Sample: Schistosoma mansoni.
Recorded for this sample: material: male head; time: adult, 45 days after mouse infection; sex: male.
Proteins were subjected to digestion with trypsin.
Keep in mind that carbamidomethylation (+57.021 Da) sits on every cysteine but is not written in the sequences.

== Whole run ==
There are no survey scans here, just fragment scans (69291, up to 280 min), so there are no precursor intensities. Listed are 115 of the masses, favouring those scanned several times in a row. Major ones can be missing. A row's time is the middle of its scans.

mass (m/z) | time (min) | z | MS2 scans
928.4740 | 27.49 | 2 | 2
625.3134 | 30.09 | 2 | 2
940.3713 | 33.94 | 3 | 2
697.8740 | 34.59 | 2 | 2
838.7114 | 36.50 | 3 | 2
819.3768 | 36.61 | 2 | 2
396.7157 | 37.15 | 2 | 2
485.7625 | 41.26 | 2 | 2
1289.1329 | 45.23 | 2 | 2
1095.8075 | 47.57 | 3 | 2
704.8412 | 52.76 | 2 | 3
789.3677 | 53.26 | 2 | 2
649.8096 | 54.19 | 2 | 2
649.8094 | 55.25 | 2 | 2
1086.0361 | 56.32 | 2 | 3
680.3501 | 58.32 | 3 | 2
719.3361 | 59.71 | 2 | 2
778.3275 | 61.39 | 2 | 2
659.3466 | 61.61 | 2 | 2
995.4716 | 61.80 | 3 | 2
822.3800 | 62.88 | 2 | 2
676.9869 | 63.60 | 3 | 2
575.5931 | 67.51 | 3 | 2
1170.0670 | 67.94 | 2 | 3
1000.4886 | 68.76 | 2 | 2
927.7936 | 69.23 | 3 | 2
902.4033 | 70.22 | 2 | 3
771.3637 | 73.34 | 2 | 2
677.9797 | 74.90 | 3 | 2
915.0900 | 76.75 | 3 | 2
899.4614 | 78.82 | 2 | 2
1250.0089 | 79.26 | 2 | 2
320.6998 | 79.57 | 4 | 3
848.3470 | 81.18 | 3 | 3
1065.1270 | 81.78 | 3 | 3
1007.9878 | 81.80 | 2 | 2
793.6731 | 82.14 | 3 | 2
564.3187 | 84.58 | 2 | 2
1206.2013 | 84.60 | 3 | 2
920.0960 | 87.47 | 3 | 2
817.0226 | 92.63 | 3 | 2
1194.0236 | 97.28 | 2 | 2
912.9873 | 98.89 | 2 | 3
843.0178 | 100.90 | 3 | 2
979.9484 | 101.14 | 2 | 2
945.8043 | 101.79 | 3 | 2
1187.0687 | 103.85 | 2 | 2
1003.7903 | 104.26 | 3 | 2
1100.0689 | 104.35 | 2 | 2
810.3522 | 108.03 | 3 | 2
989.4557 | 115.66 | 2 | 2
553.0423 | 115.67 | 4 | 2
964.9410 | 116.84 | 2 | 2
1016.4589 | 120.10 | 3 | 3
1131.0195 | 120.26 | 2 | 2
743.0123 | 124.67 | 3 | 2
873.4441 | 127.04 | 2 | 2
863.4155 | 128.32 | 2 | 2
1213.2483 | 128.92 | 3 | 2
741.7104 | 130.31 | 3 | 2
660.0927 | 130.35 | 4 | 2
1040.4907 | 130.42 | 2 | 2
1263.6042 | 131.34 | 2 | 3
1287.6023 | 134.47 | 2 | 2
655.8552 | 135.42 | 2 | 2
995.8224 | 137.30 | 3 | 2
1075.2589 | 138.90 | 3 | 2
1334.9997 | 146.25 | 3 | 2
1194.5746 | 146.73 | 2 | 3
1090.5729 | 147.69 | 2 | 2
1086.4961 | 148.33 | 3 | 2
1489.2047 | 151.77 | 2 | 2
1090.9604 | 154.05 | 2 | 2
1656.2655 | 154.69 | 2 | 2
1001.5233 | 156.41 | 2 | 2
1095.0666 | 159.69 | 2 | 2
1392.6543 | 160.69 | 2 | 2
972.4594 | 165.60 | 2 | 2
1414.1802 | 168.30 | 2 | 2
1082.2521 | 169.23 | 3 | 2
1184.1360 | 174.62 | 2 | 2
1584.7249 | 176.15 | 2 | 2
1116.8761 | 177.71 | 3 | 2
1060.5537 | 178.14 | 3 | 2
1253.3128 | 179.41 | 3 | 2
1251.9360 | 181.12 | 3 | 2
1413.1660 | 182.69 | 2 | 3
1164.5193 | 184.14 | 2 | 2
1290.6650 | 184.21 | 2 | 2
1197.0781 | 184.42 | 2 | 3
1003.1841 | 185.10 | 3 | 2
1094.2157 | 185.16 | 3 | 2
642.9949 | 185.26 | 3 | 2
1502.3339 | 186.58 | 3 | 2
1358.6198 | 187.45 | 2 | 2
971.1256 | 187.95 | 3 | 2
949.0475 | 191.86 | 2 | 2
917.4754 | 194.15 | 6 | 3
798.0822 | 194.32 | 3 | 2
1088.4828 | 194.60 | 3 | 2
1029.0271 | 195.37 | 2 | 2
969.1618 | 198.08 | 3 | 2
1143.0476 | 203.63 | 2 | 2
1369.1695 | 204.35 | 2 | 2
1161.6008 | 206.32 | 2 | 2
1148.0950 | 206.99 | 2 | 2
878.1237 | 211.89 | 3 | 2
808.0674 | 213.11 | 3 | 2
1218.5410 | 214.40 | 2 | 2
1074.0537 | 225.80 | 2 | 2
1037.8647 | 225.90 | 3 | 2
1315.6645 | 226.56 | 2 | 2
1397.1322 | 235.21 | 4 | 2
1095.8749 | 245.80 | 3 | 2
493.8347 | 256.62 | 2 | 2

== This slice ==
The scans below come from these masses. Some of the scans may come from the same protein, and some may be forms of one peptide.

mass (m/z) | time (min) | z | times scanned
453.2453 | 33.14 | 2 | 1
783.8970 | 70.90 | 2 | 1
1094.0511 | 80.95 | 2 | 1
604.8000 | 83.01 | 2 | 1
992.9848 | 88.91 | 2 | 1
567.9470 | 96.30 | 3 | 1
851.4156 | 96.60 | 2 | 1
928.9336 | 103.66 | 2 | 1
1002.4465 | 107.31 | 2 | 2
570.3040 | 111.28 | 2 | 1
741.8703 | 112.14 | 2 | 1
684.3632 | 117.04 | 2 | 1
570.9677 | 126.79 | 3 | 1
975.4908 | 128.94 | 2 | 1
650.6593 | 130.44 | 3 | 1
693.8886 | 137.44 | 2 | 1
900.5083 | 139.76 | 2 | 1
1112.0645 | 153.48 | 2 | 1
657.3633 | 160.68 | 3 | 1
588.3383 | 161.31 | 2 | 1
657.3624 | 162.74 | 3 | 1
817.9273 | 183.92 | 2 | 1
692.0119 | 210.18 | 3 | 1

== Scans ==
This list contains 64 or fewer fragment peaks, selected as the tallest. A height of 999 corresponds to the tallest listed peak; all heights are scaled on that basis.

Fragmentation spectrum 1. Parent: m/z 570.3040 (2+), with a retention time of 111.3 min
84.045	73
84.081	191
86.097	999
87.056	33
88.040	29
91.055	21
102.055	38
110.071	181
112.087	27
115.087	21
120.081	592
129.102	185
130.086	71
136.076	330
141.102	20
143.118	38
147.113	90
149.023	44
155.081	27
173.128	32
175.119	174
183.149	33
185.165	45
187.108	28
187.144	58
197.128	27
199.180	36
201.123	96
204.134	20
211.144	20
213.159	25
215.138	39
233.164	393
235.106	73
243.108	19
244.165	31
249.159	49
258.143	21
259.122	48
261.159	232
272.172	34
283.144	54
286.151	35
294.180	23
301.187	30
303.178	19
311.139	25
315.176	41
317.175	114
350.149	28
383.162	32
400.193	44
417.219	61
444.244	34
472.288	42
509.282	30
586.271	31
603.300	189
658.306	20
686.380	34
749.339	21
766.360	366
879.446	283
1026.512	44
Ranked matches: {"LFIYWNQR": "secure"}
Ion assignments: 175.119 [y1] | 303.178 [y2] | 417.219 [y3] | 603.300 [y4] | 766.360 [y5] | 879.446 [y6] | 1026.512 [y7] | 261.159 [b2] | 286.151 [y2-NH3] | 400.193 [y3-NH3] | 586.271 [y4-NH3] | 749.339 [y5-NH3] | 233.164 [a2] | 243.108 [internal NQ] | 350.149 [internal YW] | 84.045 [imm. Q-NH3] | 86.097 [imm. L/I] | 87.056 [imm. N] | 112.087 [imm. R-NH3] | 120.081 [imm. F] | 136.076 [imm. Y]

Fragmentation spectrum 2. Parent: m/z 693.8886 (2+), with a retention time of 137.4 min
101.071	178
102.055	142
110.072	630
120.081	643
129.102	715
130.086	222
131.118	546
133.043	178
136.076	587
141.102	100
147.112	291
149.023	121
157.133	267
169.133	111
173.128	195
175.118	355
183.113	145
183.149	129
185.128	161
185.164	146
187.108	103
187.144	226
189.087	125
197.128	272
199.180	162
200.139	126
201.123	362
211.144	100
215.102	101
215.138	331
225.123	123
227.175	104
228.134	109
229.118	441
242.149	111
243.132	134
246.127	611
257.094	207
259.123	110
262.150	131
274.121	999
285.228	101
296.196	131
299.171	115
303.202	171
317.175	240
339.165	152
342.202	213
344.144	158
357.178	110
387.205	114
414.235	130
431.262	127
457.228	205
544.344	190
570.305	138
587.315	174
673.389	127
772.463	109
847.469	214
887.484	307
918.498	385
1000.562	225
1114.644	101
Ranked matches: {"ICILDVELQGVK": "secure"}
Ion assignments: 147.112 [y1] | 303.202 [y3] | 431.262 [y4] | 544.344 [y5] | 673.389 [y6] | 772.463 [y7] | 887.484 [y8] | 1000.562 [y9] | 274.121 [b2] | 387.205 [b3] | 129.102 [y1-H2O] | 130.086 [y1-NH3] | 414.235 [y4-NH3] | 246.127 [a2] | 299.171 [internal LQG] | 342.202 [internal ILD] | 344.144 [internal DVE] | 457.228 [internal LDVE] | 101.071 [imm. Q] | 102.055 [imm. E] | 133.043 [imm. C(cam)]

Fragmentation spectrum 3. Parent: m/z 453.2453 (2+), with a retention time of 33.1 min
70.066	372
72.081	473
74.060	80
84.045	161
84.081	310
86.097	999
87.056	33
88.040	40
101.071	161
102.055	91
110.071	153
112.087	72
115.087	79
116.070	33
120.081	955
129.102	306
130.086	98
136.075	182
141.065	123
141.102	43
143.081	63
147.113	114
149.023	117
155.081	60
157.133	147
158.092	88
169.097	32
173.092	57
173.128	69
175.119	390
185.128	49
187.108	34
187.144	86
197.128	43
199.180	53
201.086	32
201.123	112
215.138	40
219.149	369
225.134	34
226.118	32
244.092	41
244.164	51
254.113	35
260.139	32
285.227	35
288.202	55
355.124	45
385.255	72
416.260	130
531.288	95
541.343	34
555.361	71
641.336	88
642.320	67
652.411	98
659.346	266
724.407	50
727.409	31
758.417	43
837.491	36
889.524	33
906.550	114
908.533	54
Ranked matches: {"FVQDQLR": "secure"}
Ion assignments: 175.119 [y1] | 288.202 [y2] | 416.260 [y3] | 531.288 [y4] | 659.346 [y5] | 758.417 [y6] | 158.092 [y1-NH3] | 641.336 [y5-H2O] | 642.320 [y5-NH3] | 219.149 [a2] | 244.092 [internal QD] | 72.081 [imm. V] | 84.045 [imm. Q-NH3] | 86.097 [imm. L/I] | 88.040 [imm. D] | 101.071 [imm. Q] | 112.087 [imm. R-NH3] | 120.081 [imm. F]

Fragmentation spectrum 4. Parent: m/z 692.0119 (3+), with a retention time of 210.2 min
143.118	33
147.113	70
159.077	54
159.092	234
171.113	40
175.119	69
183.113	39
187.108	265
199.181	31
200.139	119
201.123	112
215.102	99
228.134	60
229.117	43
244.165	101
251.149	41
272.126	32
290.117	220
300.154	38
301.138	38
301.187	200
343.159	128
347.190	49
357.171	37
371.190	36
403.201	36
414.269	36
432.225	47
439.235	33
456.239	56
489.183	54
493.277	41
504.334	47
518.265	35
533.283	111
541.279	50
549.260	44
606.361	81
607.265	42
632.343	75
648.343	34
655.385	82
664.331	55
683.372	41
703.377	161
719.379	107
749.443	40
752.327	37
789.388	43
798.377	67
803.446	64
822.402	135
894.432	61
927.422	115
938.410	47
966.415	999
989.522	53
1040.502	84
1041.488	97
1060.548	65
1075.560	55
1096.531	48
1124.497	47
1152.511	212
Ranked matches: {"NLVDQLYELYSAMSVAEK isolated at M+1": "probable"}
Ion assignments: 147.113 [y1] | 347.190 [y3] | 533.283 [y5] | 664.331 [y6] | 822.402 [y8] | 228.134 [b2] | 683.372 [b6] | 200.139 [a2]

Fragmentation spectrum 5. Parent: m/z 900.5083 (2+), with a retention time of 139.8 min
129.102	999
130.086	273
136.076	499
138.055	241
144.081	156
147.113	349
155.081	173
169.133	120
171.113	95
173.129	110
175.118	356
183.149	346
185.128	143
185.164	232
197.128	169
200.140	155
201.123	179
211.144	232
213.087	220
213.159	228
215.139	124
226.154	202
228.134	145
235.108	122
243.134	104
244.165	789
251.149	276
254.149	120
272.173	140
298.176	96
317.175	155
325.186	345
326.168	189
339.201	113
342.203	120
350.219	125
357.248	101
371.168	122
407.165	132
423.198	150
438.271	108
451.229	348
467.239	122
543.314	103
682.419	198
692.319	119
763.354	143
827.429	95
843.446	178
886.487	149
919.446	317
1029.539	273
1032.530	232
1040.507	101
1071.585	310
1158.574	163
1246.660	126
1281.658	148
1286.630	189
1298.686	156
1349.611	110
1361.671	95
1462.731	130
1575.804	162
Ranked matches: {"YKPINLGQGFPDILPK": "probable"}
Ion assignments: 147.113 [y1] | 244.165 [y2] | 357.248 [y3] | 682.419 [y6] | 886.487 [y8] | 1071.585 [y10] | 1298.686 [y12] | 129.102 [y1-H2O] | 130.086 [y1-NH3] | 226.154 [y2-H2O] | 1281.658 [y12-NH3] | 325.186 [internal PIN] | 326.168 [internal PDI] | 342.203 [internal DIL] | 438.271 [internal PINL] | 136.076 [imm. Y]

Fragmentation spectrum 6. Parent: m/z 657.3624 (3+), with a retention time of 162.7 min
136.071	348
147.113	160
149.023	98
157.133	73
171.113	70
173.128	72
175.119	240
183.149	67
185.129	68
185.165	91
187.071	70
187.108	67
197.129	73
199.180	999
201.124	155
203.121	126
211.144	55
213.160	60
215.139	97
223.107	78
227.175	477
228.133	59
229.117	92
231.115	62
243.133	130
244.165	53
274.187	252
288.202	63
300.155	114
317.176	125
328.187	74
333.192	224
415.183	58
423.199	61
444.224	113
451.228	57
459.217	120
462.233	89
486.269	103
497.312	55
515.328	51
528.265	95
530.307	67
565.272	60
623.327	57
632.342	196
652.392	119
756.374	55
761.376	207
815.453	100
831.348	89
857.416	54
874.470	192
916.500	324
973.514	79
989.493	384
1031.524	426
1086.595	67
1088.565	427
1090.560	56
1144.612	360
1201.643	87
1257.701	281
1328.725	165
Ranked matches: {"LIADTQALLDTYHNLIR": "secure"}
Ion assignments: 175.119 [y1] | 288.202 [y2] | 515.328 [y4] | 652.392 [y5] | 815.453 [y6] | 916.500 [y7] | 1031.524 [y8] | 1144.612 [y9] | 1257.701 [y10] | 1328.725 [y11] | 227.175 [b2] | 199.180 [a2] | 300.155 [internal IAD]
Looks chimeric with: ILVDLEGLEWK (2+, m/z 657.87): 147.113 [y1] | 333.192 [y2] | 462.233 [y3] | 632.342 [y5] | 874.470 [y7] | 989.493 [y8] | 1088.565 [y9] | 1201.643 [y10]

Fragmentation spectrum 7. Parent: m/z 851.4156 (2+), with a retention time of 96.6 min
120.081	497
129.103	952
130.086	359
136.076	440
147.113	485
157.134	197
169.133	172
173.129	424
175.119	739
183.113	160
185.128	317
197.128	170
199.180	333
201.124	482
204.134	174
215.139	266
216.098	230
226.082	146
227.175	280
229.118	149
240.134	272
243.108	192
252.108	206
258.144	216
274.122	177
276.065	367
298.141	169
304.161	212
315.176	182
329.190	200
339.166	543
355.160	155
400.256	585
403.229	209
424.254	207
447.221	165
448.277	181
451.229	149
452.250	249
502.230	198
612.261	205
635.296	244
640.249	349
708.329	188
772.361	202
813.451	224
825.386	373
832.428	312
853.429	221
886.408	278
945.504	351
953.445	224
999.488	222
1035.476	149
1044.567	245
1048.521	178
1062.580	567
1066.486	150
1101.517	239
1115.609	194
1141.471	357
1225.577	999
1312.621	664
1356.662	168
Ranked matches: {"DCLNHPAFGEISTLK": "probable"}
Ion assignments: 147.113 [y1] | 448.277 [y4] | 1062.580 [y10] | 276.065 [b2] | 640.249 [b5] | 1141.471 [b10] | 129.103 [y1-H2O] | 130.086 [y1-NH3] | 1044.567 [y10-H2O] | 120.081 [imm. F]

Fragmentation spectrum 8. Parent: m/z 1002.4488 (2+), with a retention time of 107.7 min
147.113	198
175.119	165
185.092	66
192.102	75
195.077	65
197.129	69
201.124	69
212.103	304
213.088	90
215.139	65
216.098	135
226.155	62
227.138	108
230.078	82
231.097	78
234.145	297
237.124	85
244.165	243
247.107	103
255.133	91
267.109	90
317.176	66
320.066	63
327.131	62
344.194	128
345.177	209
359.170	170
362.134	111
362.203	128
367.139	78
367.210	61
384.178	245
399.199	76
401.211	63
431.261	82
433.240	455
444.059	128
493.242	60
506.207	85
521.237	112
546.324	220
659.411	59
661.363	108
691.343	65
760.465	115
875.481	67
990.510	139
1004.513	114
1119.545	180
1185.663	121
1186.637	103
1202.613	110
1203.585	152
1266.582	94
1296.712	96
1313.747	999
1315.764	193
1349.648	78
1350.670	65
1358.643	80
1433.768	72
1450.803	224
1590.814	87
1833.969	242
Ranked matches: {"YTDPNFM[Oxidation]EDDTLLAQSK": "secure"}
Ion assignments: 147.113 [y1] | 234.145 [y2] | 362.203 [y3] | 433.240 [y4] | 546.324 [y5] | 659.411 [y6] | 760.465 [y7] | 875.481 [y8] | 990.510 [y9] | 1119.545 [y10] | 1266.582 [y11] | 344.194 [y3-H2O] | 345.177 [y3-NH3] | 1349.648 [y12-CH4SO] | 247.107 [b2-H2O] | 362.134 [b3-H2O] | 237.124 [a2] | 327.131 [internal DPN] | 359.170 [internal PNF] | 506.207 [internal PNFM[Oxidation]]

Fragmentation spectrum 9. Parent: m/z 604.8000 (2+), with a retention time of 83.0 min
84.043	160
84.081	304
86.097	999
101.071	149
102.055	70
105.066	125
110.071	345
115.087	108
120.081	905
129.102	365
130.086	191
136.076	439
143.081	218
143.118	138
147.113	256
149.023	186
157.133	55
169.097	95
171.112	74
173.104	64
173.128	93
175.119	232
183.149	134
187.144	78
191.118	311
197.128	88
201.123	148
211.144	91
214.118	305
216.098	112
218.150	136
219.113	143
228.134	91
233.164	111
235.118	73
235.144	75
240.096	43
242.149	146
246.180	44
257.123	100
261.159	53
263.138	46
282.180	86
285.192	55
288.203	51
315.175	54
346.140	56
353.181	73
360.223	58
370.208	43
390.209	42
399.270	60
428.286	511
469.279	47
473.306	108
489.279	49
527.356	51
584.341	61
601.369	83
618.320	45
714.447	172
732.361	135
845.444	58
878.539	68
Ranked matches: {"DTFLNEVSQR": "secure"}
Ion assignments: 175.119 [y1] | 390.209 [y3] | 489.279 [y4] | 618.320 [y5] | 732.361 [y6] | 845.444 [y7] | 346.140 [b3-H2O] | 84.043 [imm. E-H2O] | 86.097 [imm. L/I] | 101.071 [imm. Q] | 102.055 [imm. E] | 120.081 [imm. F]

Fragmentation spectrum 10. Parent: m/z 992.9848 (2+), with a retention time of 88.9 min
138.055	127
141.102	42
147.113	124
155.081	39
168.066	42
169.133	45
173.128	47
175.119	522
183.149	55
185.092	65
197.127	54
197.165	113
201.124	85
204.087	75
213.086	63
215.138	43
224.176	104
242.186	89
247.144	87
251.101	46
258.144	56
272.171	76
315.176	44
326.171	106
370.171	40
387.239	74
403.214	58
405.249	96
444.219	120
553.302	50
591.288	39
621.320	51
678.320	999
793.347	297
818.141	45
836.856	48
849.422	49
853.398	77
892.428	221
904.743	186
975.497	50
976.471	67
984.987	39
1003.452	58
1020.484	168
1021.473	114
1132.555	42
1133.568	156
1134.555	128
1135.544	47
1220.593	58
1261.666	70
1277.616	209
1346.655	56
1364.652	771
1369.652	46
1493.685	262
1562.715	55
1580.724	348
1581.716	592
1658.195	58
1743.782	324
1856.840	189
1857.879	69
Ranked matches: {"KLYSESGSLQVDSFGPDR": "secure"}
Ion assignments: 175.119 [y1] | 444.219 [y4] | 591.288 [y5] | 678.320 [y6] | 793.347 [y7] | 1020.484 [y9] | 1133.568 [y10] | 1220.593 [y11] | 1277.616 [y12] | 1364.652 [y13] | 1493.685 [y14] | 1580.724 [y15] | 1743.782 [y16] | 242.186 [b2] | 405.249 [b3] | 621.320 [b5] | 370.171 [y3-NH3] | 1003.452 [y9-NH3] | 1562.715 [y15-H2O] | 224.176 [b2-H2O] | 387.239 [b3-H2O] | 155.081 [internal GP] | 173.128 [internal SL-CO] | 185.092 [internal PD-CO] | 201.124 [internal SL] | 213.086 [internal PD] | 251.101 [internal YS] | 258.144 [internal GSL] | 1581.716 [y15 M+1]

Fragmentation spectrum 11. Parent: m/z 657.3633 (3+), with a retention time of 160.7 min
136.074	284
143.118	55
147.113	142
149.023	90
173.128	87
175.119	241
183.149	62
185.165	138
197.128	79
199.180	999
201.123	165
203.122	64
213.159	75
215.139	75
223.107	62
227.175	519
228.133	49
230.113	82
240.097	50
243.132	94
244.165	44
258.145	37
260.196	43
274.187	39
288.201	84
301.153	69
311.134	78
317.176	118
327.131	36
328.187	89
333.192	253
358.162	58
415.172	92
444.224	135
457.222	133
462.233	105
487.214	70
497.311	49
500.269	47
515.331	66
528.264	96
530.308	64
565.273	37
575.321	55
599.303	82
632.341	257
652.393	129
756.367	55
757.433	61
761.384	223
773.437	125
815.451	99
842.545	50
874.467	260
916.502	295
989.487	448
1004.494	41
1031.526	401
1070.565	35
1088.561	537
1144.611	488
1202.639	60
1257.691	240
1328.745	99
The same precursor as scan 6, but 2 min earlier. Recurring here: scan 6's y2, y4, y5, y6, y7, y8, y9 and y10.
Ranked matches: {"LIADTQALLDTYHNLIR": "secure"}
Ion assignments: 175.119 [y1] | 288.201 [y2] | 515.331 [y4] | 652.393 [y5] | 815.451 [y6] | 916.502 [y7] | 1031.526 [y8] | 1144.611 [y9] | 1257.691 [y10] | 227.175 [b2] | 199.180 [a2] | 228.133 [internal NL] | 230.113 [internal TQ] | 301.153 [internal TQA] | 415.172 [internal YHN] | 136.074 [imm. Y]

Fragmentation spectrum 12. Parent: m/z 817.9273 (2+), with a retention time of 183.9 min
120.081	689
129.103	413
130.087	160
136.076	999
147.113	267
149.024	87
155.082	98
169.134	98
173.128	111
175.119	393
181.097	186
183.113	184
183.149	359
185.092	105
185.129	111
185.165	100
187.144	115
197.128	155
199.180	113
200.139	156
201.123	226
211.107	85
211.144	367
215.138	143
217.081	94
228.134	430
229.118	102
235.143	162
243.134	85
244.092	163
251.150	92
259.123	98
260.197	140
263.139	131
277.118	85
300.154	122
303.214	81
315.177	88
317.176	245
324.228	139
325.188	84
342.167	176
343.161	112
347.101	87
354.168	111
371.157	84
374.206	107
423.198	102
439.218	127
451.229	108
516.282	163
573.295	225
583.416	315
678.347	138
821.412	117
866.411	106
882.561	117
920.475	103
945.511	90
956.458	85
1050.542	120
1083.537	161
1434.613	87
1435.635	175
Ranked matches: {"[Acetyl]-ADLPIYVFTGPSGAGK": "secure"}
Ion assignments: 147.113 [y1] | 516.282 [y6] | 573.295 [y7] | 821.412 [y9] | 920.475 [y10] | 1083.537 [y11] | 342.167 [b3] | 439.218 [b4] | 129.103 [y1-H2O] | 130.087 [y1-NH3] | 324.228 [internal LPI] | 343.161 [internal TGPS] | 374.206 [internal PIY] | 120.081 [imm. F] | 136.076 [imm. Y]

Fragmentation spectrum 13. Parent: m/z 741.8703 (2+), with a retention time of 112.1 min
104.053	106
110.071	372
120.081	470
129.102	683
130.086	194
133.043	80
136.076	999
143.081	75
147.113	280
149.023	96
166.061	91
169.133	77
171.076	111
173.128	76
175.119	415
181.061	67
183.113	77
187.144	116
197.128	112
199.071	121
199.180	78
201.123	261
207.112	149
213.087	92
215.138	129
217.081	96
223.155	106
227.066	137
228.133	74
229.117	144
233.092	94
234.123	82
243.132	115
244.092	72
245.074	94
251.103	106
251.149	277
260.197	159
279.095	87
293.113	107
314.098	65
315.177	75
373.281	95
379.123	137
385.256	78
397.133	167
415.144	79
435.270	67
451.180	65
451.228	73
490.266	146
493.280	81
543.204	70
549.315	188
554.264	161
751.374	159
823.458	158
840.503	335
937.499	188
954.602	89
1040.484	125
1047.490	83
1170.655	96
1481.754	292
Ranked matches: {"EDSTLNSAYEILK": "secure"}
Ion assignments: 147.113 [y1] | 260.197 [y2] | 373.281 [y3] | 823.458 [y7] | 937.499 [y8] | 245.074 [b2] | 129.102 [y1-H2O] | 130.086 [y1-NH3] | 227.066 [b2-H2O] | 314.098 [b3-H2O] | 415.144 [b4-H2O] | 217.081 [a2] | 451.180 [internal SAYE] | 136.076 [imm. Y]

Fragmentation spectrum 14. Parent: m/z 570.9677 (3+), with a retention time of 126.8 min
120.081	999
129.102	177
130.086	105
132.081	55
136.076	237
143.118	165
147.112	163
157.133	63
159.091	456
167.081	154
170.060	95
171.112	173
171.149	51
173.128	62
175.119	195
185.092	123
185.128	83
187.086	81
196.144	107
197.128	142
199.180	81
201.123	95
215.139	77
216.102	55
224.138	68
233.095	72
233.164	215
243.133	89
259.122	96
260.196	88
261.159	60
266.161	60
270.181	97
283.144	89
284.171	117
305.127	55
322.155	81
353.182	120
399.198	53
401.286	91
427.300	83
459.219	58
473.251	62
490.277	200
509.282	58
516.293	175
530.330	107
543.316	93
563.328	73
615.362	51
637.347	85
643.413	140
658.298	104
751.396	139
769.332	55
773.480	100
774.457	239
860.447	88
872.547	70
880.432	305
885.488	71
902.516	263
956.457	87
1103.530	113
Ranked matches: unidentified

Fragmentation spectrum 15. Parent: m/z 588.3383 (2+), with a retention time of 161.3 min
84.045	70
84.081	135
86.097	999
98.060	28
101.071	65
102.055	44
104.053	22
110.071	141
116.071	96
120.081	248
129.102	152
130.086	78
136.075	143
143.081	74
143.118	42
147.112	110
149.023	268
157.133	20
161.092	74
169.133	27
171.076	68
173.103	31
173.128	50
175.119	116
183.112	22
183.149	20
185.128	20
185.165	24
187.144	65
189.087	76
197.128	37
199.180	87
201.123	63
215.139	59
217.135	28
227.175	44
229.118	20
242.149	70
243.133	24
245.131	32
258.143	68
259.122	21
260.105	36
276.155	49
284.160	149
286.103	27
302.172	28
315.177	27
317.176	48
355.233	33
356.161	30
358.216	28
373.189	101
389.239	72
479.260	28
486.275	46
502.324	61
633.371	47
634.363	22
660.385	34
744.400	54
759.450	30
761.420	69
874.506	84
Ranked matches: {"STLLQMLLEK": "secure"}
Ion assignments: 147.112 [y1] | 276.155 [y2] | 389.239 [y3] | 502.324 [y4] | 633.371 [y5] | 761.420 [y6] | 874.506 [y7] | 189.087 [b2] | 302.172 [b3] | 129.102 [y1-H2O] | 130.086 [y1-NH3] | 258.143 [y2-H2O] | 744.400 [y6-NH3] | 171.076 [b2-H2O] | 284.160 [b3-H2O] | 161.092 [a2] | 187.144 [internal TL-CO] | 197.128 [internal TL-H2O] | 199.180 [internal LL-CO] | 215.139 [internal TL] | 217.135 [internal ML-CO] | 227.175 [internal LL] | 242.149 [internal LQ] | 243.133 [internal LE] | 245.131 [internal ML] | 260.105 [internal QM] | 355.233 [internal LLQ] | 358.216 [internal MLL] | 373.189 [internal LQM] | 486.275 [internal LLQM] | 84.045 [imm. E-H2O] | 84.081 [imm. K-NH3] | 86.097 [imm. L/I] | 101.071 [imm. Q] | 102.055 [imm. E] | 104.053 [imm. M]

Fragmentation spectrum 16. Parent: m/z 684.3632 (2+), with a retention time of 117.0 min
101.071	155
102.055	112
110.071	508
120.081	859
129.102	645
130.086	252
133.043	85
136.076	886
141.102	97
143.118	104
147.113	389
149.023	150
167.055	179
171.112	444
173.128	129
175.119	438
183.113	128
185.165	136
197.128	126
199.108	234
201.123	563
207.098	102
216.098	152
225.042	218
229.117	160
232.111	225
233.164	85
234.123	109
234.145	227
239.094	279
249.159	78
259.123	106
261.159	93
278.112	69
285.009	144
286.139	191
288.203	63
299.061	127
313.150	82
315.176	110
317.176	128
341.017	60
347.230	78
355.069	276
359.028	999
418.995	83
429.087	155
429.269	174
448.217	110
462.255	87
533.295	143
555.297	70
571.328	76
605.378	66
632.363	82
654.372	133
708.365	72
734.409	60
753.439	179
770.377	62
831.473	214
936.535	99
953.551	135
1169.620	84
Ranked matches: {"PTGGYFLVADISK": "secure"}
Ion assignments: 147.113 [y1] | 234.145 [y2] | 347.230 [y3] | 462.255 [y4] | 533.295 [y5] | 632.363 [y6] | 1169.620 [y11] | 199.108 [b2] | 313.150 [b4] | 129.102 [y1-H2O] | 130.086 [y1-NH3] | 171.112 [a2] | 216.098 [internal TGG] | 278.112 [internal GGY] | 286.139 [internal VAD] | 120.081 [imm. F] | 136.076 [imm. Y]

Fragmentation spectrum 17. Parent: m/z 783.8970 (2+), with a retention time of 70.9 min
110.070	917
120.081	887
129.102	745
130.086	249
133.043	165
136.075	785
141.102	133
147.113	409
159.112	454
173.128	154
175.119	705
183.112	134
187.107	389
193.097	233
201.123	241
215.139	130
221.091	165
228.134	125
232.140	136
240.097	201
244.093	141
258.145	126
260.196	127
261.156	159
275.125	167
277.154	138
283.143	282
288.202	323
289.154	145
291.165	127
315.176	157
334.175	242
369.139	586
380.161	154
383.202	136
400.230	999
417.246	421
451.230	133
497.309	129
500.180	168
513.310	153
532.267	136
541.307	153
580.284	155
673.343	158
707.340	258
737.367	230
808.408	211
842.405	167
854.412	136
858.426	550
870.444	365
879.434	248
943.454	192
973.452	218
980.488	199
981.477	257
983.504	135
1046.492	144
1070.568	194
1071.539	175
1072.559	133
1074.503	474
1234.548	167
Ranked matches: {"SVFYSISNQHLGSK": "secure"}
Ion assignments: 147.113 [y1] | 291.165 [y3] | 541.307 [y5] | 870.444 [y8] | 1070.568 [y10] | 187.107 [b2] | 334.175 [b3] | 129.102 [y1-H2O] | 130.086 [y1-NH3] | 383.202 [y7-H2O^2+] | 159.112 [a2] | 258.145 [internal LGS] | 110.070 [imm. H] | 120.081 [imm. F] | 136.075 [imm. Y]

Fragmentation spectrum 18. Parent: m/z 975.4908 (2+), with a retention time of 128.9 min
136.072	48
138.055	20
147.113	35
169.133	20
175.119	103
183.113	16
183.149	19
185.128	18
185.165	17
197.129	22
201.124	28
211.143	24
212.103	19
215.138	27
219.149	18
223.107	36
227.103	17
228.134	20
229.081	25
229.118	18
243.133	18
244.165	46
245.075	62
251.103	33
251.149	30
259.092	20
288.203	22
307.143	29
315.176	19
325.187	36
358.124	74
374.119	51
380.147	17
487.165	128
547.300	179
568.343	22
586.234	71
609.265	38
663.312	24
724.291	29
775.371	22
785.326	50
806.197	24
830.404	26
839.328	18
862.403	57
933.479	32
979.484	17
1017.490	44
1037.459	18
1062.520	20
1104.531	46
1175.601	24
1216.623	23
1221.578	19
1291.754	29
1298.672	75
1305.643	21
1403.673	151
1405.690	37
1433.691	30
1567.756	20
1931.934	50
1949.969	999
Ranked matches: {"VFNREELESIADVCIR": "secure"}
Ion assignments: 175.119 [y1] | 288.203 [y2] | 547.300 [y4] | 933.479 [y8] | 1062.520 [y9] | 1175.601 [y10] | 1433.691 [y12] | 775.371 [b6] | 1017.490 [b8] | 1104.531 [b9] | 1403.673 [b12] | 219.149 [a2] | 1949.969 [prec]

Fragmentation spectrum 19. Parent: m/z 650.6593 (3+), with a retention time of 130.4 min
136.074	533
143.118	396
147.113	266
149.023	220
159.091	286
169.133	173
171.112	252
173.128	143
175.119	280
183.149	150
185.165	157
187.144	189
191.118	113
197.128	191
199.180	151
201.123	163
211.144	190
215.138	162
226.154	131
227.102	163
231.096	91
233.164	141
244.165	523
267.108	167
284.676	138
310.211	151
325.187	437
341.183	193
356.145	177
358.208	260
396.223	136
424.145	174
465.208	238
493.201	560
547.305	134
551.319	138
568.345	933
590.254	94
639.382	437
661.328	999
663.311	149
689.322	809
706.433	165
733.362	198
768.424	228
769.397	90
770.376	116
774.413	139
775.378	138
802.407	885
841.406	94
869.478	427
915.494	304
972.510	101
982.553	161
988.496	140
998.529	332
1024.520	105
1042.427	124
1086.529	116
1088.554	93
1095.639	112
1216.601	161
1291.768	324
Same neutral mass as scan 18, at another charge, but 2 min later. Recurring here: scan 18's b6, y1 and y4.
Ranked matches: {"VFNREELESIADVCIR": "probable"}
Ion assignments: 175.119 [y1] | 547.305 [y4] | 733.362 [y6] | 775.378 [b6] | 1086.529 [b9-H2O]

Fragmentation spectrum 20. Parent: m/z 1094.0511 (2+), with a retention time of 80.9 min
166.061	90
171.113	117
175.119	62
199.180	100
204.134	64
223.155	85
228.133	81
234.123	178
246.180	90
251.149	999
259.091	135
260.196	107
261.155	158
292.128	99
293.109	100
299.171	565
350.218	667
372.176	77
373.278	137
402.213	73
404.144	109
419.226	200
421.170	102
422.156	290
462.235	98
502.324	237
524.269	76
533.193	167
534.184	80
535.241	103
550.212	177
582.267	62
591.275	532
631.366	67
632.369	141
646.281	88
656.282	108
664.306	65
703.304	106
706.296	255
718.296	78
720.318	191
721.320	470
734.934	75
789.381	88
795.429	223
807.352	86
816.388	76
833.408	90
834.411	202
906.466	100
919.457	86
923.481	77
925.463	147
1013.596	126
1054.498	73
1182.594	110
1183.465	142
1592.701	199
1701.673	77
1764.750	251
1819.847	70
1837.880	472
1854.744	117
Ranked matches: {"LHVPSNELDKNESLSYDVK": "probable"}
Ion assignments: 246.180 [y2] | 524.269 [y4] | 1054.498 [y9] | 1182.594 [y10] | 1837.880 [y16] | 251.149 [b2] | 350.218 [b3] | 1819.847 [y16-H2O] | 223.155 [a2] | 656.282 [internal PSNELD]

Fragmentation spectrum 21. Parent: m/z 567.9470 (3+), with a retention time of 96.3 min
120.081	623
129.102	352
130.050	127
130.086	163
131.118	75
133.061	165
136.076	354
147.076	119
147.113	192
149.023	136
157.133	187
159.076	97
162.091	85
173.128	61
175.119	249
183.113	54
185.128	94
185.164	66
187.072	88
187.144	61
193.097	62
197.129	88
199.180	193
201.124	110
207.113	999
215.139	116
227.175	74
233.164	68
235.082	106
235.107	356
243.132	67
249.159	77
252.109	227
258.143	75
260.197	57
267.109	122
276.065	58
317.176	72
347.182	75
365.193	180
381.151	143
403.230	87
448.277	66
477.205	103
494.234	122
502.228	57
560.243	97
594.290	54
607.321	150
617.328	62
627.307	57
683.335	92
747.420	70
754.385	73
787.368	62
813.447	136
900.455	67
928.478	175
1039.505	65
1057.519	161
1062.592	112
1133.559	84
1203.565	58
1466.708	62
Same neutral mass as scan 7, in a different charge state and at about the same time. The peaks in common include that scan's b2, y1, y4 and y10.
Ranked matches: {"DCLNHPAFGEISTLK": "probable"}
Ion assignments: 147.113 [y1] | 260.197 [y2] | 448.277 [y4] | 747.420 [y7] | 1062.592 [y10] | 276.065 [b2] | 129.102 [y1-H2O] | 130.086 [y1-NH3] | 120.081 [imm. F]

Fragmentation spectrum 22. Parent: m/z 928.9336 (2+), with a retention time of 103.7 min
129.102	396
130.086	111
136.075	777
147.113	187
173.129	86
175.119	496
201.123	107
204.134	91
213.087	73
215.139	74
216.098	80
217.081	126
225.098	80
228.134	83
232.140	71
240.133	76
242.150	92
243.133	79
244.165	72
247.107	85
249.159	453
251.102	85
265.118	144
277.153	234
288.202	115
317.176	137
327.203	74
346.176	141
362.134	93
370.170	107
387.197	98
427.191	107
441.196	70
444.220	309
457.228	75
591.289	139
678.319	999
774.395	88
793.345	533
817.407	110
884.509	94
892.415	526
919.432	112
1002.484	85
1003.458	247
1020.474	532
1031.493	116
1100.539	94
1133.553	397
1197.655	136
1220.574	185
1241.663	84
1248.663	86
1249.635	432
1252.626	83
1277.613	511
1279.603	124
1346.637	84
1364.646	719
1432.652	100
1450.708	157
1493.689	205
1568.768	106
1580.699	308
Compared with scan 10, this peptide measures about 128.10 Da lighter. The peaks in common include that scan's y7, y9, y10, y11, y12, y13, y14 and y15. Shifted by that mass: scan 10's b3 to 277.153 (b2 here).
Ranked matches: {"LYSESGSLQVDSFGPDR": "secure"}
Ion assignments: 175.119 [y1] | 387.197 [y3] | 444.220 [y4] | 591.289 [y5] | 678.319 [y6] | 793.345 [y7] | 892.415 [y8] | 1020.474 [y9] | 1133.553 [y10] | 1220.574 [y11] | 1277.613 [y12] | 1364.646 [y13] | 1493.689 [y14] | 1580.699 [y15] | 277.153 [b2] | 370.170 [y3-NH3] | 427.191 [y4-NH3] | 1003.458 [y9-NH3] | 1346.637 [y13-H2O] | 346.176 [b3-H2O] | 249.159 [a2] | 173.129 [internal SL-CO] | 201.123 [internal SL] | 213.087 [internal PD] | 217.081 [internal SE] | 228.134 [internal QV] | 242.150 [internal LQ] | 251.102 [internal YS] | 136.075 [imm. Y]

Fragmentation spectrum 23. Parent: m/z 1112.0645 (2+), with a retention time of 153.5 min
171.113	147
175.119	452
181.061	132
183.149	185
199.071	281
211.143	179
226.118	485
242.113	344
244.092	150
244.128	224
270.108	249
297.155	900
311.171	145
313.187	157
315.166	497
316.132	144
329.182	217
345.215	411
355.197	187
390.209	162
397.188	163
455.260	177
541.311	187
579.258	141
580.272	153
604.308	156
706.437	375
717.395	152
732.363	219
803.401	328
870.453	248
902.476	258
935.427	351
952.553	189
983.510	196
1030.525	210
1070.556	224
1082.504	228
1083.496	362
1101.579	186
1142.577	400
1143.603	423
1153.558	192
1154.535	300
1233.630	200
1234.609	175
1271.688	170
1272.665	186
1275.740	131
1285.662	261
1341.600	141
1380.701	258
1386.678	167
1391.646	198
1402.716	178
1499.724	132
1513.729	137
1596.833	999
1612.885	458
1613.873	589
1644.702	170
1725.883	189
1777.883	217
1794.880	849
Ranked matches: {"GVSAIPMSVFYSISNQHLGSK isolated at M+1": "probable"}
Ion assignments: 541.311 [y5] | 870.453 [y8] | 983.510 [y9] | 1070.556 [y10] | 1233.630 [y11] | 1380.701 [y12] | 1794.880 [y16] | 244.128 [b3] | 315.166 [b4] | 1777.883 [y16-NH3] | 226.118 [b3-H2O] | 297.155 [b4-H2O] | 316.132 [internal PMS]

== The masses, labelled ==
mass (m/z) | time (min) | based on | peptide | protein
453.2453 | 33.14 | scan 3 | FVQDQLR | Trafficking protein particle complex subunit (G4VMI7)
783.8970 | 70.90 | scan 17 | SVFYSISNQHLGSK | Aminotran_1_2 domain-containing protein (A0A5K4F0J2)
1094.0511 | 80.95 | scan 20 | LHVPSNELDKNESLSYDVK | Aminotran_1_2 domain-containing protein (A0A5K4F0J2)
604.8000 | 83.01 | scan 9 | DTFLNEVSQR | guanylate kinase (A0A5K4F2K4)
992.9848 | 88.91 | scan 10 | KLYSESGSLQVDSFGPDR | Aminotran_1_2 domain-containing protein (A0A5K4F0J2)
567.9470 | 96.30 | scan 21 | DCLNHPAFGEISTLK | Putative dynactin subunit 3 (Dynactin light chain p24) (A0A3Q0KML8)
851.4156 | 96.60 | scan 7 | DCLNHPAFGEISTLK | Putative dynactin subunit 3 (Dynactin light chain p24) (A0A3Q0KML8)
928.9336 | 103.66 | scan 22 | LYSESGSLQVDSFGPDR | Aminotran_1_2 domain-containing protein (A0A5K4F0J2)
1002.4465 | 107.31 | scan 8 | YTDPNFM[Oxidation]EDDTLLAQSK | Putative dynactin subunit 3 (Dynactin light chain p24) (A0A3Q0KML8)
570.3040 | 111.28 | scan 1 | LFIYWNQR | Putative dynactin subunit 3 (Dynactin light chain p24) (A0A3Q0KML8)
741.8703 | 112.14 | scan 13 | EDSTLNSAYEILK | Aminotran_1_2 domain-containing protein (A0A5K4F0J2)
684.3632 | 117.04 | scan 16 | PTGGYFLVADISK | Aminotran_1_2 domain-containing protein (A0A5K4F0J2)
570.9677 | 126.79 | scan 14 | unknown | -
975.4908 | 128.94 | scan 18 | VFNREELESIADVCIR | Aminotran_1_2 domain-containing protein (A0A5K4F0J2)
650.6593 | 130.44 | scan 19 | VFNREELESIADVCIR | Aminotran_1_2 domain-containing protein (A0A5K4F0J2)
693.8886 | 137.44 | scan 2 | ICILDVELQGVK | guanylate kinase (A0A5K4F2K4)
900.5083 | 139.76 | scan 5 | YKPINLGQGFPDILPK | Aminotran_1_2 domain-containing protein (A0A5K4F0J2)
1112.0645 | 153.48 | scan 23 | GVSAIPMSVFYSISNQHLGSK isolated at M+1 | Aminotran_1_2 domain-containing protein (A0A5K4F0J2)
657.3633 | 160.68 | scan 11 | LIADTQALLDTYHNLIR | Putative dynactin subunit 3 (Dynactin light chain p24) (A0A3Q0KML8)
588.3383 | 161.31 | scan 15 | STLLQMLLEK | guanylate kinase (A0A5K4F2K4)
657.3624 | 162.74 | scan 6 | LIADTQALLDTYHNLIR | Putative dynactin subunit 3 (Dynactin light chain p24) (A0A3Q0KML8)
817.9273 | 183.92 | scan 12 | [Acetyl]-ADLPIYVFTGPSGAGK | guanylate kinase (A0A5K4F2K4)
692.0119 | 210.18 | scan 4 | NLVDQLYELYSAMSVAEK isolated at M+1 | Putative dynactin subunit 3 (Dynactin light chain p24) (A0A3Q0KML8)

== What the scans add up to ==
- Scans 1, 4, 6, 7, 8, 11 and 21: 5 peptides of Putative dynactin subunit 3 (Dynactin light chain p24) (A0A3Q0KML8). These scans cover residues 34-51, 68-84, 110-124, 144-160 and 165-172 of its 185 residues.
- Scans 2, 9, 12 and 15: 4 peptides of guanylate kinase (A0A5K4F2K4). These scans cover residues 2-27, 59-68 and 97-108 of its 201 residues.
- Scans 5, 10, 13, 16, 17, 18, 19, 20, 22 and 23: 9 peptides of Aminotran_1_2 domain-containing protein (A0A5K4F0J2). These scans cover residues 26-41, 89-106, 209-224, 353-384, 394-414 and 423-435 of its 437 residues.